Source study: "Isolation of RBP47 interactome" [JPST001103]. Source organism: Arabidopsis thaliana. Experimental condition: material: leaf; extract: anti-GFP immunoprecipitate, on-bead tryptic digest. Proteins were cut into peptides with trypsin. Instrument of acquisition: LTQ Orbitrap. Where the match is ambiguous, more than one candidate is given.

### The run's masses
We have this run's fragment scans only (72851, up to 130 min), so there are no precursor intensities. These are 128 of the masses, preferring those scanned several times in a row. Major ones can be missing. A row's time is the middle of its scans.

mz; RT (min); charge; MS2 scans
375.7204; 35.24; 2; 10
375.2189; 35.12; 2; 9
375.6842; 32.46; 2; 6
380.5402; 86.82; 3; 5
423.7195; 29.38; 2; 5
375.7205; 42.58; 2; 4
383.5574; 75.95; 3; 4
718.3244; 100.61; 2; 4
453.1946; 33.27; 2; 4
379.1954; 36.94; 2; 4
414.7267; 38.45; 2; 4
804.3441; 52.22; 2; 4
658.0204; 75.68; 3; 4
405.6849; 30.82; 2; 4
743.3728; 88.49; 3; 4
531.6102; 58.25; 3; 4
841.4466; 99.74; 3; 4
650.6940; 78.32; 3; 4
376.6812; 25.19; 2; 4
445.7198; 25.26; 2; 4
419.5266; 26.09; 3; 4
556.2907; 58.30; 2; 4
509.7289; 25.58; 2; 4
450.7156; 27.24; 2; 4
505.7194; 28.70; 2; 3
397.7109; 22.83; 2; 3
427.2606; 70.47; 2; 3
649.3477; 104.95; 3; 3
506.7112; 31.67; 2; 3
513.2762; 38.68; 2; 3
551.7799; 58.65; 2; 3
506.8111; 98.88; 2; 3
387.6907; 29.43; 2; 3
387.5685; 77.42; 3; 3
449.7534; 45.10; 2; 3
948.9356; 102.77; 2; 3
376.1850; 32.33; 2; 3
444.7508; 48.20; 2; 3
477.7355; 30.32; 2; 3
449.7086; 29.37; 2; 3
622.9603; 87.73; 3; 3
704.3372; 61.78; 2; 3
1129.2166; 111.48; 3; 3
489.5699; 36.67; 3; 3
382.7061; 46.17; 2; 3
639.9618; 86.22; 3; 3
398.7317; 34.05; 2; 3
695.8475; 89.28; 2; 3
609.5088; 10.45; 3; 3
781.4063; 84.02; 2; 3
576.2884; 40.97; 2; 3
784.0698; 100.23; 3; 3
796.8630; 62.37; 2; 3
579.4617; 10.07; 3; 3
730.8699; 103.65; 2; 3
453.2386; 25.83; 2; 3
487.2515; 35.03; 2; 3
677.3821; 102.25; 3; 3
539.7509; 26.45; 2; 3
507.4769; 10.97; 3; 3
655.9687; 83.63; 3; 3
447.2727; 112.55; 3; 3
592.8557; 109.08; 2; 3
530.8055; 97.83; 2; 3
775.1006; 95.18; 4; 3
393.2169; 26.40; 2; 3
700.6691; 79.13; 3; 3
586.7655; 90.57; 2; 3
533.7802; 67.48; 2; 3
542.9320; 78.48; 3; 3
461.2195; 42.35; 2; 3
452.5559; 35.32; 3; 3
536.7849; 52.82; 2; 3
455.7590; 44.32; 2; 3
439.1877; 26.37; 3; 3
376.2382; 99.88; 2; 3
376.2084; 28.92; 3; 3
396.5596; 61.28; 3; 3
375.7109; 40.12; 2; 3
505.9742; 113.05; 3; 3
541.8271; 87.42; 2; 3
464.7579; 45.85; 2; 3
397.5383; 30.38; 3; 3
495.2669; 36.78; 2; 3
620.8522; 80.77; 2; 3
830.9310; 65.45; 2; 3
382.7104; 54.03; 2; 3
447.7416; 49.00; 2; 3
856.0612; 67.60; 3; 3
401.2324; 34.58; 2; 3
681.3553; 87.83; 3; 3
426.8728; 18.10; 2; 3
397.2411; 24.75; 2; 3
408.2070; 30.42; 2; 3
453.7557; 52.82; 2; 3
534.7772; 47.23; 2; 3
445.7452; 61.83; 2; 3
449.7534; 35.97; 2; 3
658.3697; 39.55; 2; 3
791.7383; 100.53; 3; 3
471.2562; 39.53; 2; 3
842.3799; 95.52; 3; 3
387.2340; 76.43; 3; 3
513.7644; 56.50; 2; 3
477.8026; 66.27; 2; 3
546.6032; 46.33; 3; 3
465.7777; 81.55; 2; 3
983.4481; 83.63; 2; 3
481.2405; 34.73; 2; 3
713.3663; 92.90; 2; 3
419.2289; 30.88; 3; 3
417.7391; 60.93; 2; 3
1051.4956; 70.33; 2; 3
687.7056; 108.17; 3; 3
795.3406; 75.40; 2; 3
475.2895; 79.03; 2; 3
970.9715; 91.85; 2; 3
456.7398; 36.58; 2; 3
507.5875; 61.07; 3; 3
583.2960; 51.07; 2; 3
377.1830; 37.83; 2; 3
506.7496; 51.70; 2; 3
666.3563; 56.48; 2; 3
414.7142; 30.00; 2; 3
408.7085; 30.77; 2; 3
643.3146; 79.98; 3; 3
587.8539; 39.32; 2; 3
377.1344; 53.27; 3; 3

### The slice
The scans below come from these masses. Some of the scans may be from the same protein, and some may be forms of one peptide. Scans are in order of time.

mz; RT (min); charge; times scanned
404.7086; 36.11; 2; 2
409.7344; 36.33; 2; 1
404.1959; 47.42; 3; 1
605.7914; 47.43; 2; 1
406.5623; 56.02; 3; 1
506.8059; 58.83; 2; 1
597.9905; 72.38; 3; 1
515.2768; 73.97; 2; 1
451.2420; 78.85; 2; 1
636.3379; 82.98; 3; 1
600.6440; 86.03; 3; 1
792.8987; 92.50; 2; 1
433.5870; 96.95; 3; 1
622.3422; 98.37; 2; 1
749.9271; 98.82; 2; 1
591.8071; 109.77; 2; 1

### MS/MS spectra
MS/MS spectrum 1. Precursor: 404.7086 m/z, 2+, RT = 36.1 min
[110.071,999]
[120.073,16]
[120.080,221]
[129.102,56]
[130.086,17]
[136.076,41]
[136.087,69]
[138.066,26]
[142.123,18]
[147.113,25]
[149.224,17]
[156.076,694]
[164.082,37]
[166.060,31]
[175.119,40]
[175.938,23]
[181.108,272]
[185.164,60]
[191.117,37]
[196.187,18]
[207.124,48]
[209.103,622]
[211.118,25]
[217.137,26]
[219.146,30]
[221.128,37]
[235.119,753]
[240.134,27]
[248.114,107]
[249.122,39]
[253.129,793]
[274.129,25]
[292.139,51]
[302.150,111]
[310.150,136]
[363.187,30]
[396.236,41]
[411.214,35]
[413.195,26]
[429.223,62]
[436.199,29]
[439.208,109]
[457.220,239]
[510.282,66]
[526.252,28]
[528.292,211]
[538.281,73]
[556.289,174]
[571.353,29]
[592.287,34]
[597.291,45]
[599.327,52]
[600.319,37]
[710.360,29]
Matches:
#1 HATFVPH | 90%
Protein: Small ribosomal subunit protein uS7z (RPS5A, Q9ZUT9) (or a close relative)
Matched peaks: 110.071 -> immonium H, 120.080 -> immonium F, 138.066 -> y1-H2O+, 156.076 -> y1+, 181.108 -> a2+, 209.103 -> b2+, 221.128 -> internal-TF-CO, 235.119 -> y2-H2O+, 249.122 -> internal-TF, 253.129 -> y2+, 292.139 -> b3-H2O+, 310.150 -> b3+, 429.223 -> a4+, 439.208 -> b4-H2O+, 457.220 -> b4+, 528.292 -> a5+, 538.281 -> b5-H2O+, 556.289 -> b5+, 600.319 -> y5+

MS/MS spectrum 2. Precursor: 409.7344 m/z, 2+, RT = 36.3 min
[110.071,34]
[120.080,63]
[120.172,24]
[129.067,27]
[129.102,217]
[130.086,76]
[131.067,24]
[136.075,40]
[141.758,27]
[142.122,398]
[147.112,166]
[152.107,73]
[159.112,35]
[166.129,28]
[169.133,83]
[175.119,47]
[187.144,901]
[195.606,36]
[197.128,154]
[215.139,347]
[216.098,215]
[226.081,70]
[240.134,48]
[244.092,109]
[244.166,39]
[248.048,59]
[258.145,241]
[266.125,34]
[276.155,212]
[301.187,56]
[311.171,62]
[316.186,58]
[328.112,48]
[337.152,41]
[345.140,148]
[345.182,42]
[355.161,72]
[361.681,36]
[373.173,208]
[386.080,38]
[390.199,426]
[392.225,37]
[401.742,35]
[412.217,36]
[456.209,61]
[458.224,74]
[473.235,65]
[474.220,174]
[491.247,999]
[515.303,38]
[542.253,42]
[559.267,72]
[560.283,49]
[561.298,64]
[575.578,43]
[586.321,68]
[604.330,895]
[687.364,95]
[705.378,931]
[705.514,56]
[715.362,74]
Matches:
#1 ITITNEK | 99%
Protein: Heat shock 70 kDa protein BIP1 (BIP1, Q9LKR3) (or a close relative)
Matched peaks: 129.102 -> y1-H2O+, 130.086 -> y1-NH3+, 147.112 -> y1+, 187.144 -> a2+, 197.128 -> b2-H2O+, 215.139 -> b2+, 216.098 -> internal-TN, 226.081 -> internal-NE-H2O, 244.092 -> internal-NE, 258.145 -> y2-H2O+, 276.155 -> y2+, 316.186 -> internal-TIT, 345.140 -> internal-TNE, 373.173 -> y3-NH3+, 390.199 -> y3+, 458.224 -> internal-ITNE, 473.235 -> y4-H2O+, 474.220 -> y4-NH3+, 491.247 -> y4+, 586.321 -> y5-H2O+, 604.330 -> y5+, 687.364 -> y6-H2O+, 705.378 -> y6+

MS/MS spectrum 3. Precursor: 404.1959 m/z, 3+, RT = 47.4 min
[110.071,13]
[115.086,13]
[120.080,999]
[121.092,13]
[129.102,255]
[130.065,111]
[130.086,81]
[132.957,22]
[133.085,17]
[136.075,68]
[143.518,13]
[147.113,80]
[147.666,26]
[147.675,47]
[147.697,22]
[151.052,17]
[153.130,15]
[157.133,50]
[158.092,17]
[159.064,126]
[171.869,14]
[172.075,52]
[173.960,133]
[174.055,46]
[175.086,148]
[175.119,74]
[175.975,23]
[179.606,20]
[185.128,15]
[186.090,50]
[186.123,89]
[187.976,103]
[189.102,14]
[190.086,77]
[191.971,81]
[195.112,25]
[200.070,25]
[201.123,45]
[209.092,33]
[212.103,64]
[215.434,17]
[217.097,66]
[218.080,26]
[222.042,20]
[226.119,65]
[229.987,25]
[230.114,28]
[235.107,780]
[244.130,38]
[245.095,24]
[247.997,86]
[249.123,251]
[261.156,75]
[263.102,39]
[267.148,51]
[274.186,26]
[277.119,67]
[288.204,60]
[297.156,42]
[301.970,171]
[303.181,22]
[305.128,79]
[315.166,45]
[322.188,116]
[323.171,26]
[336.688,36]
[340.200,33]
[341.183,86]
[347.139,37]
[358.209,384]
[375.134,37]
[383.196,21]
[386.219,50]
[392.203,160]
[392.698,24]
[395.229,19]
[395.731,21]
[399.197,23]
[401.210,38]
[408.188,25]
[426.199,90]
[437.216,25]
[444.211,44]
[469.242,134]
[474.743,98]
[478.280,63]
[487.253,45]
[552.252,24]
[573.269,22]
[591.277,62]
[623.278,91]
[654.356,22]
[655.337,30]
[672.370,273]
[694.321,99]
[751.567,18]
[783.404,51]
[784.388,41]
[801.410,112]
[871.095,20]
Matches:
#1 DFFEGKEPNK | 99%
Protein: Heat shock 70 kDa protein BIP1 (BIP1, Q9LKR3) (or a close relative)
Matched peaks: 120.080 -> immonium F, 129.102 -> y1-H2O+, 130.086 -> y1-NH3+, 147.113 -> y1+, 179.606 -> y3++, 186.123 -> internal-GK, 212.103 -> internal-PN, 235.107 -> a2+, 244.130 -> y4++, 245.095 -> b2-H2O+, 249.123 -> internal-FE-CO, 261.156 -> y2+, 263.102 -> b2+, 277.119 -> internal-FE, 297.156 -> internal-EGK-H2O, 315.166 -> internal-EGK, 336.688 -> y6++, 340.200 -> y3-H2O+, 341.183 -> y3-NH3+, 358.209 -> y3+, 392.203 -> y7-H2O++, 392.698 -> y7-NH3++, 401.210 -> y7++, 444.211 -> internal-EGKE, 469.242 -> y4-H2O+, 474.743 -> y8++, 487.253 -> y4+, 654.356 -> y6-H2O+, 655.337 -> y6-NH3+, 672.370 -> y6+, 783.404 -> y7-H2O+, 784.388 -> y7-NH3+, 801.410 -> y7+

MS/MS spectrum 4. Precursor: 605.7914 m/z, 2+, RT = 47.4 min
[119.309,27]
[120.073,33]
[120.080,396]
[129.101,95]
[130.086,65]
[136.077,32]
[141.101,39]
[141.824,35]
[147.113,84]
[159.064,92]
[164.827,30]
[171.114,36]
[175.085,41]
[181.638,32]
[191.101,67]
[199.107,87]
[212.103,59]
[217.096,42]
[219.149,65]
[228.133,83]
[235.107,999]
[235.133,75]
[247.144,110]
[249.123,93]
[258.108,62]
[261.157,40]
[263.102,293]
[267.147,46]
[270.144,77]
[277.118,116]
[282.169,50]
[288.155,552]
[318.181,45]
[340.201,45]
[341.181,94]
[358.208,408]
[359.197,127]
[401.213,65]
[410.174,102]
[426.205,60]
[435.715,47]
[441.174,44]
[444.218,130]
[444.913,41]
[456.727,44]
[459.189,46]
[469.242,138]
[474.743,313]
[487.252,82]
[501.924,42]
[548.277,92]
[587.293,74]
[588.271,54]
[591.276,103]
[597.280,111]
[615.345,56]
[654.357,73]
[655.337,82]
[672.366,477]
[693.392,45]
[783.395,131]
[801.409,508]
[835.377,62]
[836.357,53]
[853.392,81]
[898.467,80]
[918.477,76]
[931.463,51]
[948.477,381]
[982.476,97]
Same neutral mass as scan 3, at another charge and at about the same time. Shared peaks include that scan's y1+, y2+, y3+, y4+, y6+, y7+, y7++ and y8++.
Matches:
#1 DFFEGKEPNK | 99%
Protein: Heat shock 70 kDa protein BIP1 (BIP1, Q9LKR3) (or a close relative)
Matched peaks: 120.080 -> immonium F, 129.101 -> y1-H2O+, 130.086 -> y1-NH3+, 147.113 -> y1+, 212.103 -> internal-PN, 235.107 -> a2+, 249.123 -> internal-FE-CO, 261.157 -> y2+, 263.102 -> b2+, 277.118 -> internal-FE, 341.181 -> y3-NH3+, 358.208 -> y3+, 401.213 -> y7++, 410.174 -> b3+, 469.242 -> y4-H2O+, 474.743 -> y8++, 487.252 -> y4+, 548.277 -> y9++, 597.280 -> precursor-NH3++, 615.345 -> y5+, 654.357 -> y6-H2O+, 655.337 -> y6-NH3+, 672.366 -> y6+, 783.395 -> y7-H2O+, 801.409 -> y7+, 948.477 -> y8+

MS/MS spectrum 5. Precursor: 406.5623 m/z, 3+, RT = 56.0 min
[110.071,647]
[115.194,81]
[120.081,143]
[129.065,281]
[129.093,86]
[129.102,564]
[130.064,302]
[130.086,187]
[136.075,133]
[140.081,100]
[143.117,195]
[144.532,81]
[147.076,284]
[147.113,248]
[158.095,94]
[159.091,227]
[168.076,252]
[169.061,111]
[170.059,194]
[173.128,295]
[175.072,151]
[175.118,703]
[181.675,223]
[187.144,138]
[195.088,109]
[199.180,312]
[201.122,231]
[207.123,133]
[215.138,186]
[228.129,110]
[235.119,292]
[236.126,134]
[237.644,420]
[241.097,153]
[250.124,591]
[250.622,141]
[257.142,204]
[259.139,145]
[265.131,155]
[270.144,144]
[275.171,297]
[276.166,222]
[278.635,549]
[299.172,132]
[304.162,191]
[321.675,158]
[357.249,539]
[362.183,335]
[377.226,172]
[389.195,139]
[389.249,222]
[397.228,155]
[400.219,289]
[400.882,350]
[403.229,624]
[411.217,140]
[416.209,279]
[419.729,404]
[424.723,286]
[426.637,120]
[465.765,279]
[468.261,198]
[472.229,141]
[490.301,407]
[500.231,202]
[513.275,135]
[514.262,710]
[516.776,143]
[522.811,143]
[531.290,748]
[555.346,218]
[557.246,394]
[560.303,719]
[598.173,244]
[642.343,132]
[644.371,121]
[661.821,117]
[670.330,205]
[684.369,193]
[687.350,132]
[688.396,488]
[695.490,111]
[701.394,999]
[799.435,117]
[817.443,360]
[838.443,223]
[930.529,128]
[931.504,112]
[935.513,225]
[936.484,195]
Matches:
#1 SSLLEKGLDGAK | 95%
Protein: Dermcidin (DCD, P81605, Homo sapiens), a common contaminant
Matched peaks: 129.102 -> y1-H2O+, 130.086 -> y1-NH3+, 147.076 -> a2+, 147.113 -> y1+, 175.072 -> b2+, 201.122 -> y2-NH3+, 270.144 -> b3-H2O+, 275.171 -> y3+, 400.219 -> y8-H2O++, 400.882 -> precursor-NH3+++, 465.765 -> y9++, 560.303 -> y6+, 688.396 -> y7+, 799.435 -> y8-H2O+, 817.443 -> y8+, 930.529 -> y9+

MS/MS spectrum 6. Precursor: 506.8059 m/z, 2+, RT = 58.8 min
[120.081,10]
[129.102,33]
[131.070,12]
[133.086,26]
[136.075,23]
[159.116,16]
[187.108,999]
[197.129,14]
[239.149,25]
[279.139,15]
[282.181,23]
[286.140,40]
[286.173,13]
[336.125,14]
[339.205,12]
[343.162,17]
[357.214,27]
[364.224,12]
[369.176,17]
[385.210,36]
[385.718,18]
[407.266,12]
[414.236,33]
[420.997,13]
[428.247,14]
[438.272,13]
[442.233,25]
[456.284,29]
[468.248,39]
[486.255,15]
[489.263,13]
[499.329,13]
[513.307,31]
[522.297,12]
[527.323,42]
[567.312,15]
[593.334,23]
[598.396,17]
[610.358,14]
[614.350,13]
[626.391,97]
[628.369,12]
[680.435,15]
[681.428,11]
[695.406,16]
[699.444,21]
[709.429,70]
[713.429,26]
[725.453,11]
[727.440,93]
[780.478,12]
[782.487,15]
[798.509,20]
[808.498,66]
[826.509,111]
Matches:
#1 IKDAVVTVPA | 99%
Protein: Heat shock 70 kDa protein BIP1 (BIP1, Q9LKR3) (or a close relative)
Matched peaks: 187.108 -> y2+, 197.129 -> internal-VP, 286.140 -> internal-DAV, 339.205 -> b3-H2O+, 357.214 -> b3+, 364.224 -> b7++, 385.210 -> internal-DAVV, 414.236 -> internal-KDAV, 499.329 -> a5+, 527.323 -> b5+, 598.396 -> a6+, 626.391 -> b6+, 699.444 -> a7+, 709.429 -> b7-H2O+, 727.440 -> b7+, 798.509 -> a8+, 808.498 -> b8-H2O+, 826.509 -> b8+

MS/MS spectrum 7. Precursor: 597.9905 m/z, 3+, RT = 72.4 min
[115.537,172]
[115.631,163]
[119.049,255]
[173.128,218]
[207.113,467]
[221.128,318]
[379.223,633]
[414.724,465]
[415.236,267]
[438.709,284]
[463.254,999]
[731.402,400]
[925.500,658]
Matches:
#1 LAQEVEPVPPPSLSAEK as its M+1 isotope | 60%
#2 none of these | 40%
Protein: Arginine-aspartate-rich RNA binding protein-like (LUC7RL, P94088), if the peptide is right
Matched peaks: 414.724 -> y8++, 463.254 -> y9++, 731.402 -> y7+, 925.500 -> y9+

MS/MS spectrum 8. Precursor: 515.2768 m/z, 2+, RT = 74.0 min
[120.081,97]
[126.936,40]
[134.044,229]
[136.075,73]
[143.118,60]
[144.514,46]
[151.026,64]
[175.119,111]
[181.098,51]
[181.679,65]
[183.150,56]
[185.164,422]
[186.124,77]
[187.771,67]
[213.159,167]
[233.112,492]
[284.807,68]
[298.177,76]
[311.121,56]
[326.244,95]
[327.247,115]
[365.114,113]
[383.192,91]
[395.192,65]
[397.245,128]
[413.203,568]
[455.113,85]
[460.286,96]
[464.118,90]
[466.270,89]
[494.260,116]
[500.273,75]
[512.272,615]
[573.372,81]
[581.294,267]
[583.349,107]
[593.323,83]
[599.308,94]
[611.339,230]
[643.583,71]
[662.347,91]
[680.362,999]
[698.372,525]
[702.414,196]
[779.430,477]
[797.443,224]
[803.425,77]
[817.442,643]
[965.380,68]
Matches:
#1 VPTVDVSVVD | 99%
Protein: Glyceraldehyde-3-phosphate dehydrogenase GAPC2, cytosolic (GAPC2, Q9FX54) (or a close relative)
Matched peaks: 134.044 -> y1+, 233.112 -> y2+, 298.177 -> b3+, 397.245 -> b4+, 413.203 -> internal-PTVD, 494.260 -> b5-H2O+, 500.273 -> y5-H2O+, 512.272 -> b5+, 583.349 -> a6+, 593.323 -> b6-H2O+, 599.308 -> internal-PTVDVS, 611.339 -> b6+, 680.362 -> b7-H2O+, 698.372 -> b7+, 779.430 -> b8-H2O+, 797.443 -> b8+

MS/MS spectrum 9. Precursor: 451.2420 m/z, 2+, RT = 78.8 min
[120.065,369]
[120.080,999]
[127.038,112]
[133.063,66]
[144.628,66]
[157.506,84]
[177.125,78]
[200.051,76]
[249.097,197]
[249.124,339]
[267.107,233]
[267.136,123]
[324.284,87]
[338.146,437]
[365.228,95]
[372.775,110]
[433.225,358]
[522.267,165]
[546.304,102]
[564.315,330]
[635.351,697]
Matches:
#1 EHALLAFT | 99%
Protein: Elongation factor 1-alpha 1 (A1, P0DH99)
Matched peaks: 120.065 -> y1+, 120.080 -> immonium F, 249.097 -> b2-H2O+, 249.124 -> y2-H2O+, 267.107 -> b2+, 267.136 -> y2+, 338.146 -> b3+, 433.225 -> b4-H2O+, 546.304 -> b5-H2O+, 564.315 -> b5+, 635.351 -> b6+

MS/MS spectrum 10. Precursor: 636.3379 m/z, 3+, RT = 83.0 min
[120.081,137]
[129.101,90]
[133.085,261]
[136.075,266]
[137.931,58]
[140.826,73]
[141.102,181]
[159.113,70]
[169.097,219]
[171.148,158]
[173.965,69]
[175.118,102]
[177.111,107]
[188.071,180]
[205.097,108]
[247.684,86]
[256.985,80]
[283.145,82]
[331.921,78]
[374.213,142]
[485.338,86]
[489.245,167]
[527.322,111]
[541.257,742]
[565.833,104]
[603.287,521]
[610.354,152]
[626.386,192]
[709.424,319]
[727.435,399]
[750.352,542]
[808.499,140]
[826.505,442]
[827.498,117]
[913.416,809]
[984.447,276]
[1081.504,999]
Compared with scan 6, the neutral mass is about 894.39 Da heavier. Shared peaks include that scan's b5+, b6+, b7+ and b8+. Moved by the same mass: that scan's y2+ to 1081.504 (y9+ here).
Matches:
#1 IKDAVVTVPAYFNDAQR | 99%
Protein: Heat shock 70 kDa protein BIP1 (BIP1, Q9LKR3) (or a close relative)
Matched peaks: 120.081 -> immonium F, 136.075 -> immonium Y, 141.102 -> internal-PA-CO, 169.097 -> internal-PA, 175.118 -> y1+, 374.213 -> y3+, 489.245 -> y4+, 527.322 -> b5+, 541.257 -> y9++, 603.287 -> y5+, 626.386 -> b6+, 709.424 -> b7-H2O+, 727.435 -> b7+, 750.352 -> y6+, 808.499 -> b8-H2O+, 826.505 -> b8+, 913.416 -> y7+, 984.447 -> y8+, 1081.504 -> y9+

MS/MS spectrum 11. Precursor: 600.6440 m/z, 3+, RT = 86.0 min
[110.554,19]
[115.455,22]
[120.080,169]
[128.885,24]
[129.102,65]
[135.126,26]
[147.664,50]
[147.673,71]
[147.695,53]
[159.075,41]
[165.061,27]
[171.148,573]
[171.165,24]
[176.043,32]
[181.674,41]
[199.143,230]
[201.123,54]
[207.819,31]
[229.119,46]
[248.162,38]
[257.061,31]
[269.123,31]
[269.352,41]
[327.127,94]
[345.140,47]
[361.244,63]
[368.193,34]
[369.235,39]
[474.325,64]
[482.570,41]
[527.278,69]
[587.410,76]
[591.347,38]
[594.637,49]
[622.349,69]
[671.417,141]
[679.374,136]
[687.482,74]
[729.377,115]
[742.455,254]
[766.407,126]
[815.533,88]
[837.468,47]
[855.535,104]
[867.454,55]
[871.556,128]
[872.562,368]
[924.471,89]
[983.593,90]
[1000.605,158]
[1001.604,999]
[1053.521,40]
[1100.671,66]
Matches:
#1 SKVEDGIFGTSGGIGFTK | 90%
Protein: Photosystem II 22 kDa protein, chloroplastic (PSBS, Q9XF91)
Matched peaks: 120.080 -> immonium F, 129.102 -> y1-H2O+, 248.162 -> y2+, 527.278 -> y11-H2O++, 594.637 -> precursor-H2O+++, 622.349 -> y6+, 679.374 -> y7+, 729.377 -> b7+, 766.407 -> y8+, 867.454 -> y9+, 924.471 -> y10+, 1053.521 -> y11-H2O+
Likely co-fragmented peptide: VVEGGAVILTLK/2 at m/z 599.87, with 199.143 -> b2+, 361.244 -> y3+, 474.325 -> y4+, 587.410 -> y5+, 871.556 -> y9+, 1000.605 -> y10+

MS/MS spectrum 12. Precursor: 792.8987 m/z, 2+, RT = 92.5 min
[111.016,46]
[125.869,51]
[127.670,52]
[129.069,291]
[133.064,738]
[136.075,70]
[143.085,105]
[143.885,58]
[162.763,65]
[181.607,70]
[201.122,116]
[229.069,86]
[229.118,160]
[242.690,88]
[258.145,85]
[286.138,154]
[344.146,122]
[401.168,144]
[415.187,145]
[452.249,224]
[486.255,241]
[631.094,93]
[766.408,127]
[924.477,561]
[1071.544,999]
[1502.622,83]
Matches:
#1 VEDGIFGTSGGIGFTK | 90%
Protein: Photosystem II 22 kDa protein, chloroplastic (PSBS, Q9XF91)
Matched peaks: 201.122 -> a2+, 229.118 -> b2+, 286.138 -> internal-DGI, 344.146 -> b3+, 401.168 -> b4+, 452.249 -> y4+, 766.408 -> y8+, 924.477 -> y10+, 1071.544 -> y11+

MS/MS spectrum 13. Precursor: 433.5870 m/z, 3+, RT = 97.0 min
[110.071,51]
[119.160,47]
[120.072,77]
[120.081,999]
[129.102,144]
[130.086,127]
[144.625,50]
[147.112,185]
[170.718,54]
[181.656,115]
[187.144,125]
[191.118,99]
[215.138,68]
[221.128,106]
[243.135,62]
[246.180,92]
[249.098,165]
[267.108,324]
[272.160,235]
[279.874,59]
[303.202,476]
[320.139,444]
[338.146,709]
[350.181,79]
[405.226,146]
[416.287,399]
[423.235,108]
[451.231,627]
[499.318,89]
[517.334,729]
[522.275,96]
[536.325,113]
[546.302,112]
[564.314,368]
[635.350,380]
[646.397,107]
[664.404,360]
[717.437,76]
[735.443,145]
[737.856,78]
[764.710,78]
Compared with scan 9, this peptide measures about 397.27 Da heavier. The peaks in common include that scan's b2+, b3+, b5+ and b6+. Shifted by that mass: that scan's y1+ to 517.334 (y5+ here), y2+ to 664.404 (y6+ here).
Matches:
#1 EHALLAFTLGVK | 99%
Protein: Elongation factor 1-alpha 1 (A1, P0DH99)
Matched peaks: 110.071 -> immonium H, 120.081 -> immonium F, 129.102 -> y1-H2O+, 130.086 -> y1-NH3+, 147.112 -> y1+, 187.144 -> internal-TL-CO, 215.138 -> internal-TL, 246.180 -> y2+, 249.098 -> b2-H2O+, 267.108 -> b2+, 272.160 -> internal-TLG, 303.202 -> y3+, 320.139 -> b3-H2O+, 338.146 -> b3+, 416.287 -> y4+, 423.235 -> a4+, 451.231 -> b4+, 499.318 -> y5-H2O+, 517.334 -> y5+, 546.302 -> b5-H2O+, 564.314 -> b5+, 635.350 -> b6+, 646.397 -> y6-H2O+, 664.404 -> y6+, 717.437 -> y7-H2O+, 735.443 -> y7+

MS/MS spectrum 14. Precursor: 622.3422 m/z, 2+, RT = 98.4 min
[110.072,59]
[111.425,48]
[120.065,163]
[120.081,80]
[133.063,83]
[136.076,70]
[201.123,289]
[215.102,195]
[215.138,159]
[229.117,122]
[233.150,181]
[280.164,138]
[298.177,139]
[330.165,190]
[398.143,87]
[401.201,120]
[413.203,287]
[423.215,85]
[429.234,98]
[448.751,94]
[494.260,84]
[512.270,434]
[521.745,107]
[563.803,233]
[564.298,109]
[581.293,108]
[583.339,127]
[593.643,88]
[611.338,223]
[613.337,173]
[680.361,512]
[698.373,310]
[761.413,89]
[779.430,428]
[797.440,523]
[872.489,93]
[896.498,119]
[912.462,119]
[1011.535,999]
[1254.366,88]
Compared with scan 8, the neutral mass is about 214.13 Da heavier. The peaks in common include that scan's b3+, b5+, b6+, b7+ and b8+.
Matches:
#1 VPTVDVSVVDLT | 98%
Protein: Glyceraldehyde-3-phosphate dehydrogenase GAPC2, cytosolic (GAPC2, Q9FX54) (or a close relative)
Matched peaks: 120.065 -> y1+, 201.123 -> internal-TV, 215.102 -> internal-VD, 215.138 -> y2-H2O+, 229.117 -> internal-DL, 233.150 -> y2+, 280.164 -> b3-H2O+, 298.177 -> b3+, 330.165 -> y3-H2O+, 401.201 -> internal-VDVS, 413.203 -> internal-PTVD, 429.234 -> y4-H2O+, 494.260 -> b5-H2O+, 512.270 -> b5+, 611.338 -> b6+, 613.337 -> precursor-H2O++, 680.361 -> b7-H2O+, 698.373 -> b7+, 779.430 -> b8-H2O+, 797.440 -> b8+, 896.498 -> b9+, 1011.535 -> b10+

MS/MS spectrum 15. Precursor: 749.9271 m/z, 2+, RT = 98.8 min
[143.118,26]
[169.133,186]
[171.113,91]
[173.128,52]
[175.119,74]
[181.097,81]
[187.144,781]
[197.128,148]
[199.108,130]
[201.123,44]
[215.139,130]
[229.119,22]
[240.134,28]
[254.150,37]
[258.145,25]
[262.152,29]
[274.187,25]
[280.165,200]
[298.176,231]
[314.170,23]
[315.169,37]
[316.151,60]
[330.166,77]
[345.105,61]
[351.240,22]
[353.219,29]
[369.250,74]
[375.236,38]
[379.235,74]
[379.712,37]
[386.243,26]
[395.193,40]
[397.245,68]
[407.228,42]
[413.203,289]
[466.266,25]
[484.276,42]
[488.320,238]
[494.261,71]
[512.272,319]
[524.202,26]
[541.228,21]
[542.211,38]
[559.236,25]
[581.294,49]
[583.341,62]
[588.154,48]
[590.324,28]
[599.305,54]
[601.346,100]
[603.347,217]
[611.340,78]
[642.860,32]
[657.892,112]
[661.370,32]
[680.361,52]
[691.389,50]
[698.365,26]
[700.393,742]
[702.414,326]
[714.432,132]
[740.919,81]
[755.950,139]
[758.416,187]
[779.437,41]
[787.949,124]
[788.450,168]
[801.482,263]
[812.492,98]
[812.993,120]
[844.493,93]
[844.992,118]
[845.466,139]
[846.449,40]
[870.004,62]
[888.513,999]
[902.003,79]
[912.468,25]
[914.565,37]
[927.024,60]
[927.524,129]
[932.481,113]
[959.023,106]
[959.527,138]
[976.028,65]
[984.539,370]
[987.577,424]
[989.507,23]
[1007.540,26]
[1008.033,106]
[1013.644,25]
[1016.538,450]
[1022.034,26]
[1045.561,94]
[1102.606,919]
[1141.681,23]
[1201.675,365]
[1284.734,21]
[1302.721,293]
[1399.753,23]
Compared with scan 14, this peptide measures about 255.17 Da heavier. Shared peaks include scan 14's b3+, b5+, b6+ and b7+. Moved by the same mass: that scan's y1+ to 375.236 (y3+ here), y2+ to 488.320 (y4+ here).
Matches:
#1 VPTVDVSVVDLTVR | 99%
Protein: Glyceraldehyde-3-phosphate dehydrogenase GAPC2, cytosolic (GAPC2, Q9FX54) (or a close relative)
Matched peaks: 169.133 -> a2+, 173.128 -> internal-TV-CO, 175.119 -> y1+, 181.097 -> internal-PT-H2O, 187.144 -> internal-LT-CO, 197.128 -> b2+, 199.108 -> internal-PT, 201.123 -> internal-TV, 215.139 -> internal-LT, 229.119 -> internal-DL, 274.187 -> y2+, 280.165 -> b3-H2O+, 298.176 -> b3+, 314.170 -> internal-VDV, 316.151 -> internal-TVD, 330.166 -> internal-DLT, 369.250 -> a4+, 375.236 -> y3+, 379.235 -> b4-H2O+, 397.245 -> b4+, 413.203 -> internal-PTVD, 484.276 -> a5+, 488.320 -> y4+, 494.261 -> b5-H2O+, 512.272 -> b5+, 583.341 -> a6+, 599.305 -> internal-PTVDVS, 601.346 -> y11++, 603.347 -> y5+, 611.340 -> b6+, 642.860 -> y12-H2O++, 680.361 -> b7-H2O+, 691.389 -> y13-H2O++, 698.365 -> b7+, 700.393 -> y13++, 702.414 -> y6+, 740.919 -> precursor-H2O++, 779.437 -> b8-H2O+, 801.482 -> y7+, 888.513 -> y8+, 987.577 -> y9+, 1102.606 -> y10+, 1201.675 -> y11+, 1302.721 -> y12+
Likely co-fragmented peptide: VASVQVVVIPVPYK/2 at m/z 749.46, with 171.113 -> b2+, 258.145 -> b3+, 407.228 -> y3+, 914.565 -> y8+, 1013.644 -> y9+

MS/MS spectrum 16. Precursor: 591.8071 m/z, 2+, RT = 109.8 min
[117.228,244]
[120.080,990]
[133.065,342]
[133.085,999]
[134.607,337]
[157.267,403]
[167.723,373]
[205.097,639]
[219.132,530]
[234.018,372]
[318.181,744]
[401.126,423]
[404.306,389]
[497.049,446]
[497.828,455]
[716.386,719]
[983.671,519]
Matches:
#1 FGIVEGLM(ox)TTV | 75%
#2 none of these | 25%
Protein: Glyceraldehyde-3-phosphate dehydrogenase GAPC2, cytosolic (GAPC2, Q9FX54) (or a close relative), if the peptide is right
Matched peaks: 120.080 -> immonium F, 205.097 -> b2+, 219.132 -> y2+, 318.181 -> b3+, 716.386 -> b7+

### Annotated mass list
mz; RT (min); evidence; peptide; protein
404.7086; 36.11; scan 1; HATFVPH; RPS5A (or a close relative)
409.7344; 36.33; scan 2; ITITNEK; BIP1 (or a close relative)
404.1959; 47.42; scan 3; DFFEGKEPNK; BIP1 (or a close relative)
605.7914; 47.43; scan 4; DFFEGKEPNK; BIP1 (or a close relative)
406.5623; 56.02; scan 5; SSLLEKGLDGAK; DCD of Homo sapiens, a contaminant
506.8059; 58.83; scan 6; IKDAVVTVPA; BIP1 (or a close relative)
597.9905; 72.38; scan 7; LAQEVEPVPPPSLSAEK as its M+1 isotope (uncertain); LUC7RL, if the peptide is right
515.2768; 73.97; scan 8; VPTVDVSVVD; GAPC2 (or a close relative)
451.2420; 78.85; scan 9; EHALLAFT; A1
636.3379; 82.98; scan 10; IKDAVVTVPAYFNDAQR; BIP1 (or a close relative)
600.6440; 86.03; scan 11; SKVEDGIFGTSGGIGFTK; PSBS
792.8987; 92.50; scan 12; VEDGIFGTSGGIGFTK; PSBS
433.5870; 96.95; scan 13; EHALLAFTLGVK; A1
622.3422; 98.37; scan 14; VPTVDVSVVDLT; GAPC2 (or a close relative)
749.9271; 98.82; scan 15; VPTVDVSVVDLTVR; GAPC2 (or a close relative)
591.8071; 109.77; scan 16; FGIVEGLM(ox)TTV (uncertain); GAPC2 (or a close relative), if the peptide is right

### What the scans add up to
- Scans 2, 3, 4, 6 and 10: 4 peptides of Heat shock 70 kDa protein BIP1 (BIP1, Q9LKR3). These scans cover residues 171-187, 383-392 and 532-538 of its 669 residues. Each could also come from a close relative.
- Scans 8, 14 and 15: 3 peptides of Glyceraldehyde-3-phosphate dehydrogenase GAPC2, cytosolic (GAPC2, Q9FX54). These scans cover residues 239-252 of its 338 residues. Each could also come from a close relative. Scan 16 may belong here too.
- Scans 9 and 13: 2 peptides of Elongation factor 1-alpha 1 (A1, P0DH99). These scans cover residues 135-146 of its 449 residues.
- Scans 11 and 12: 2 peptides of Photosystem II 22 kDa protein, chloroplastic (PSBS, Q9XF91). These scans cover residues 70-87 of its 265 residues.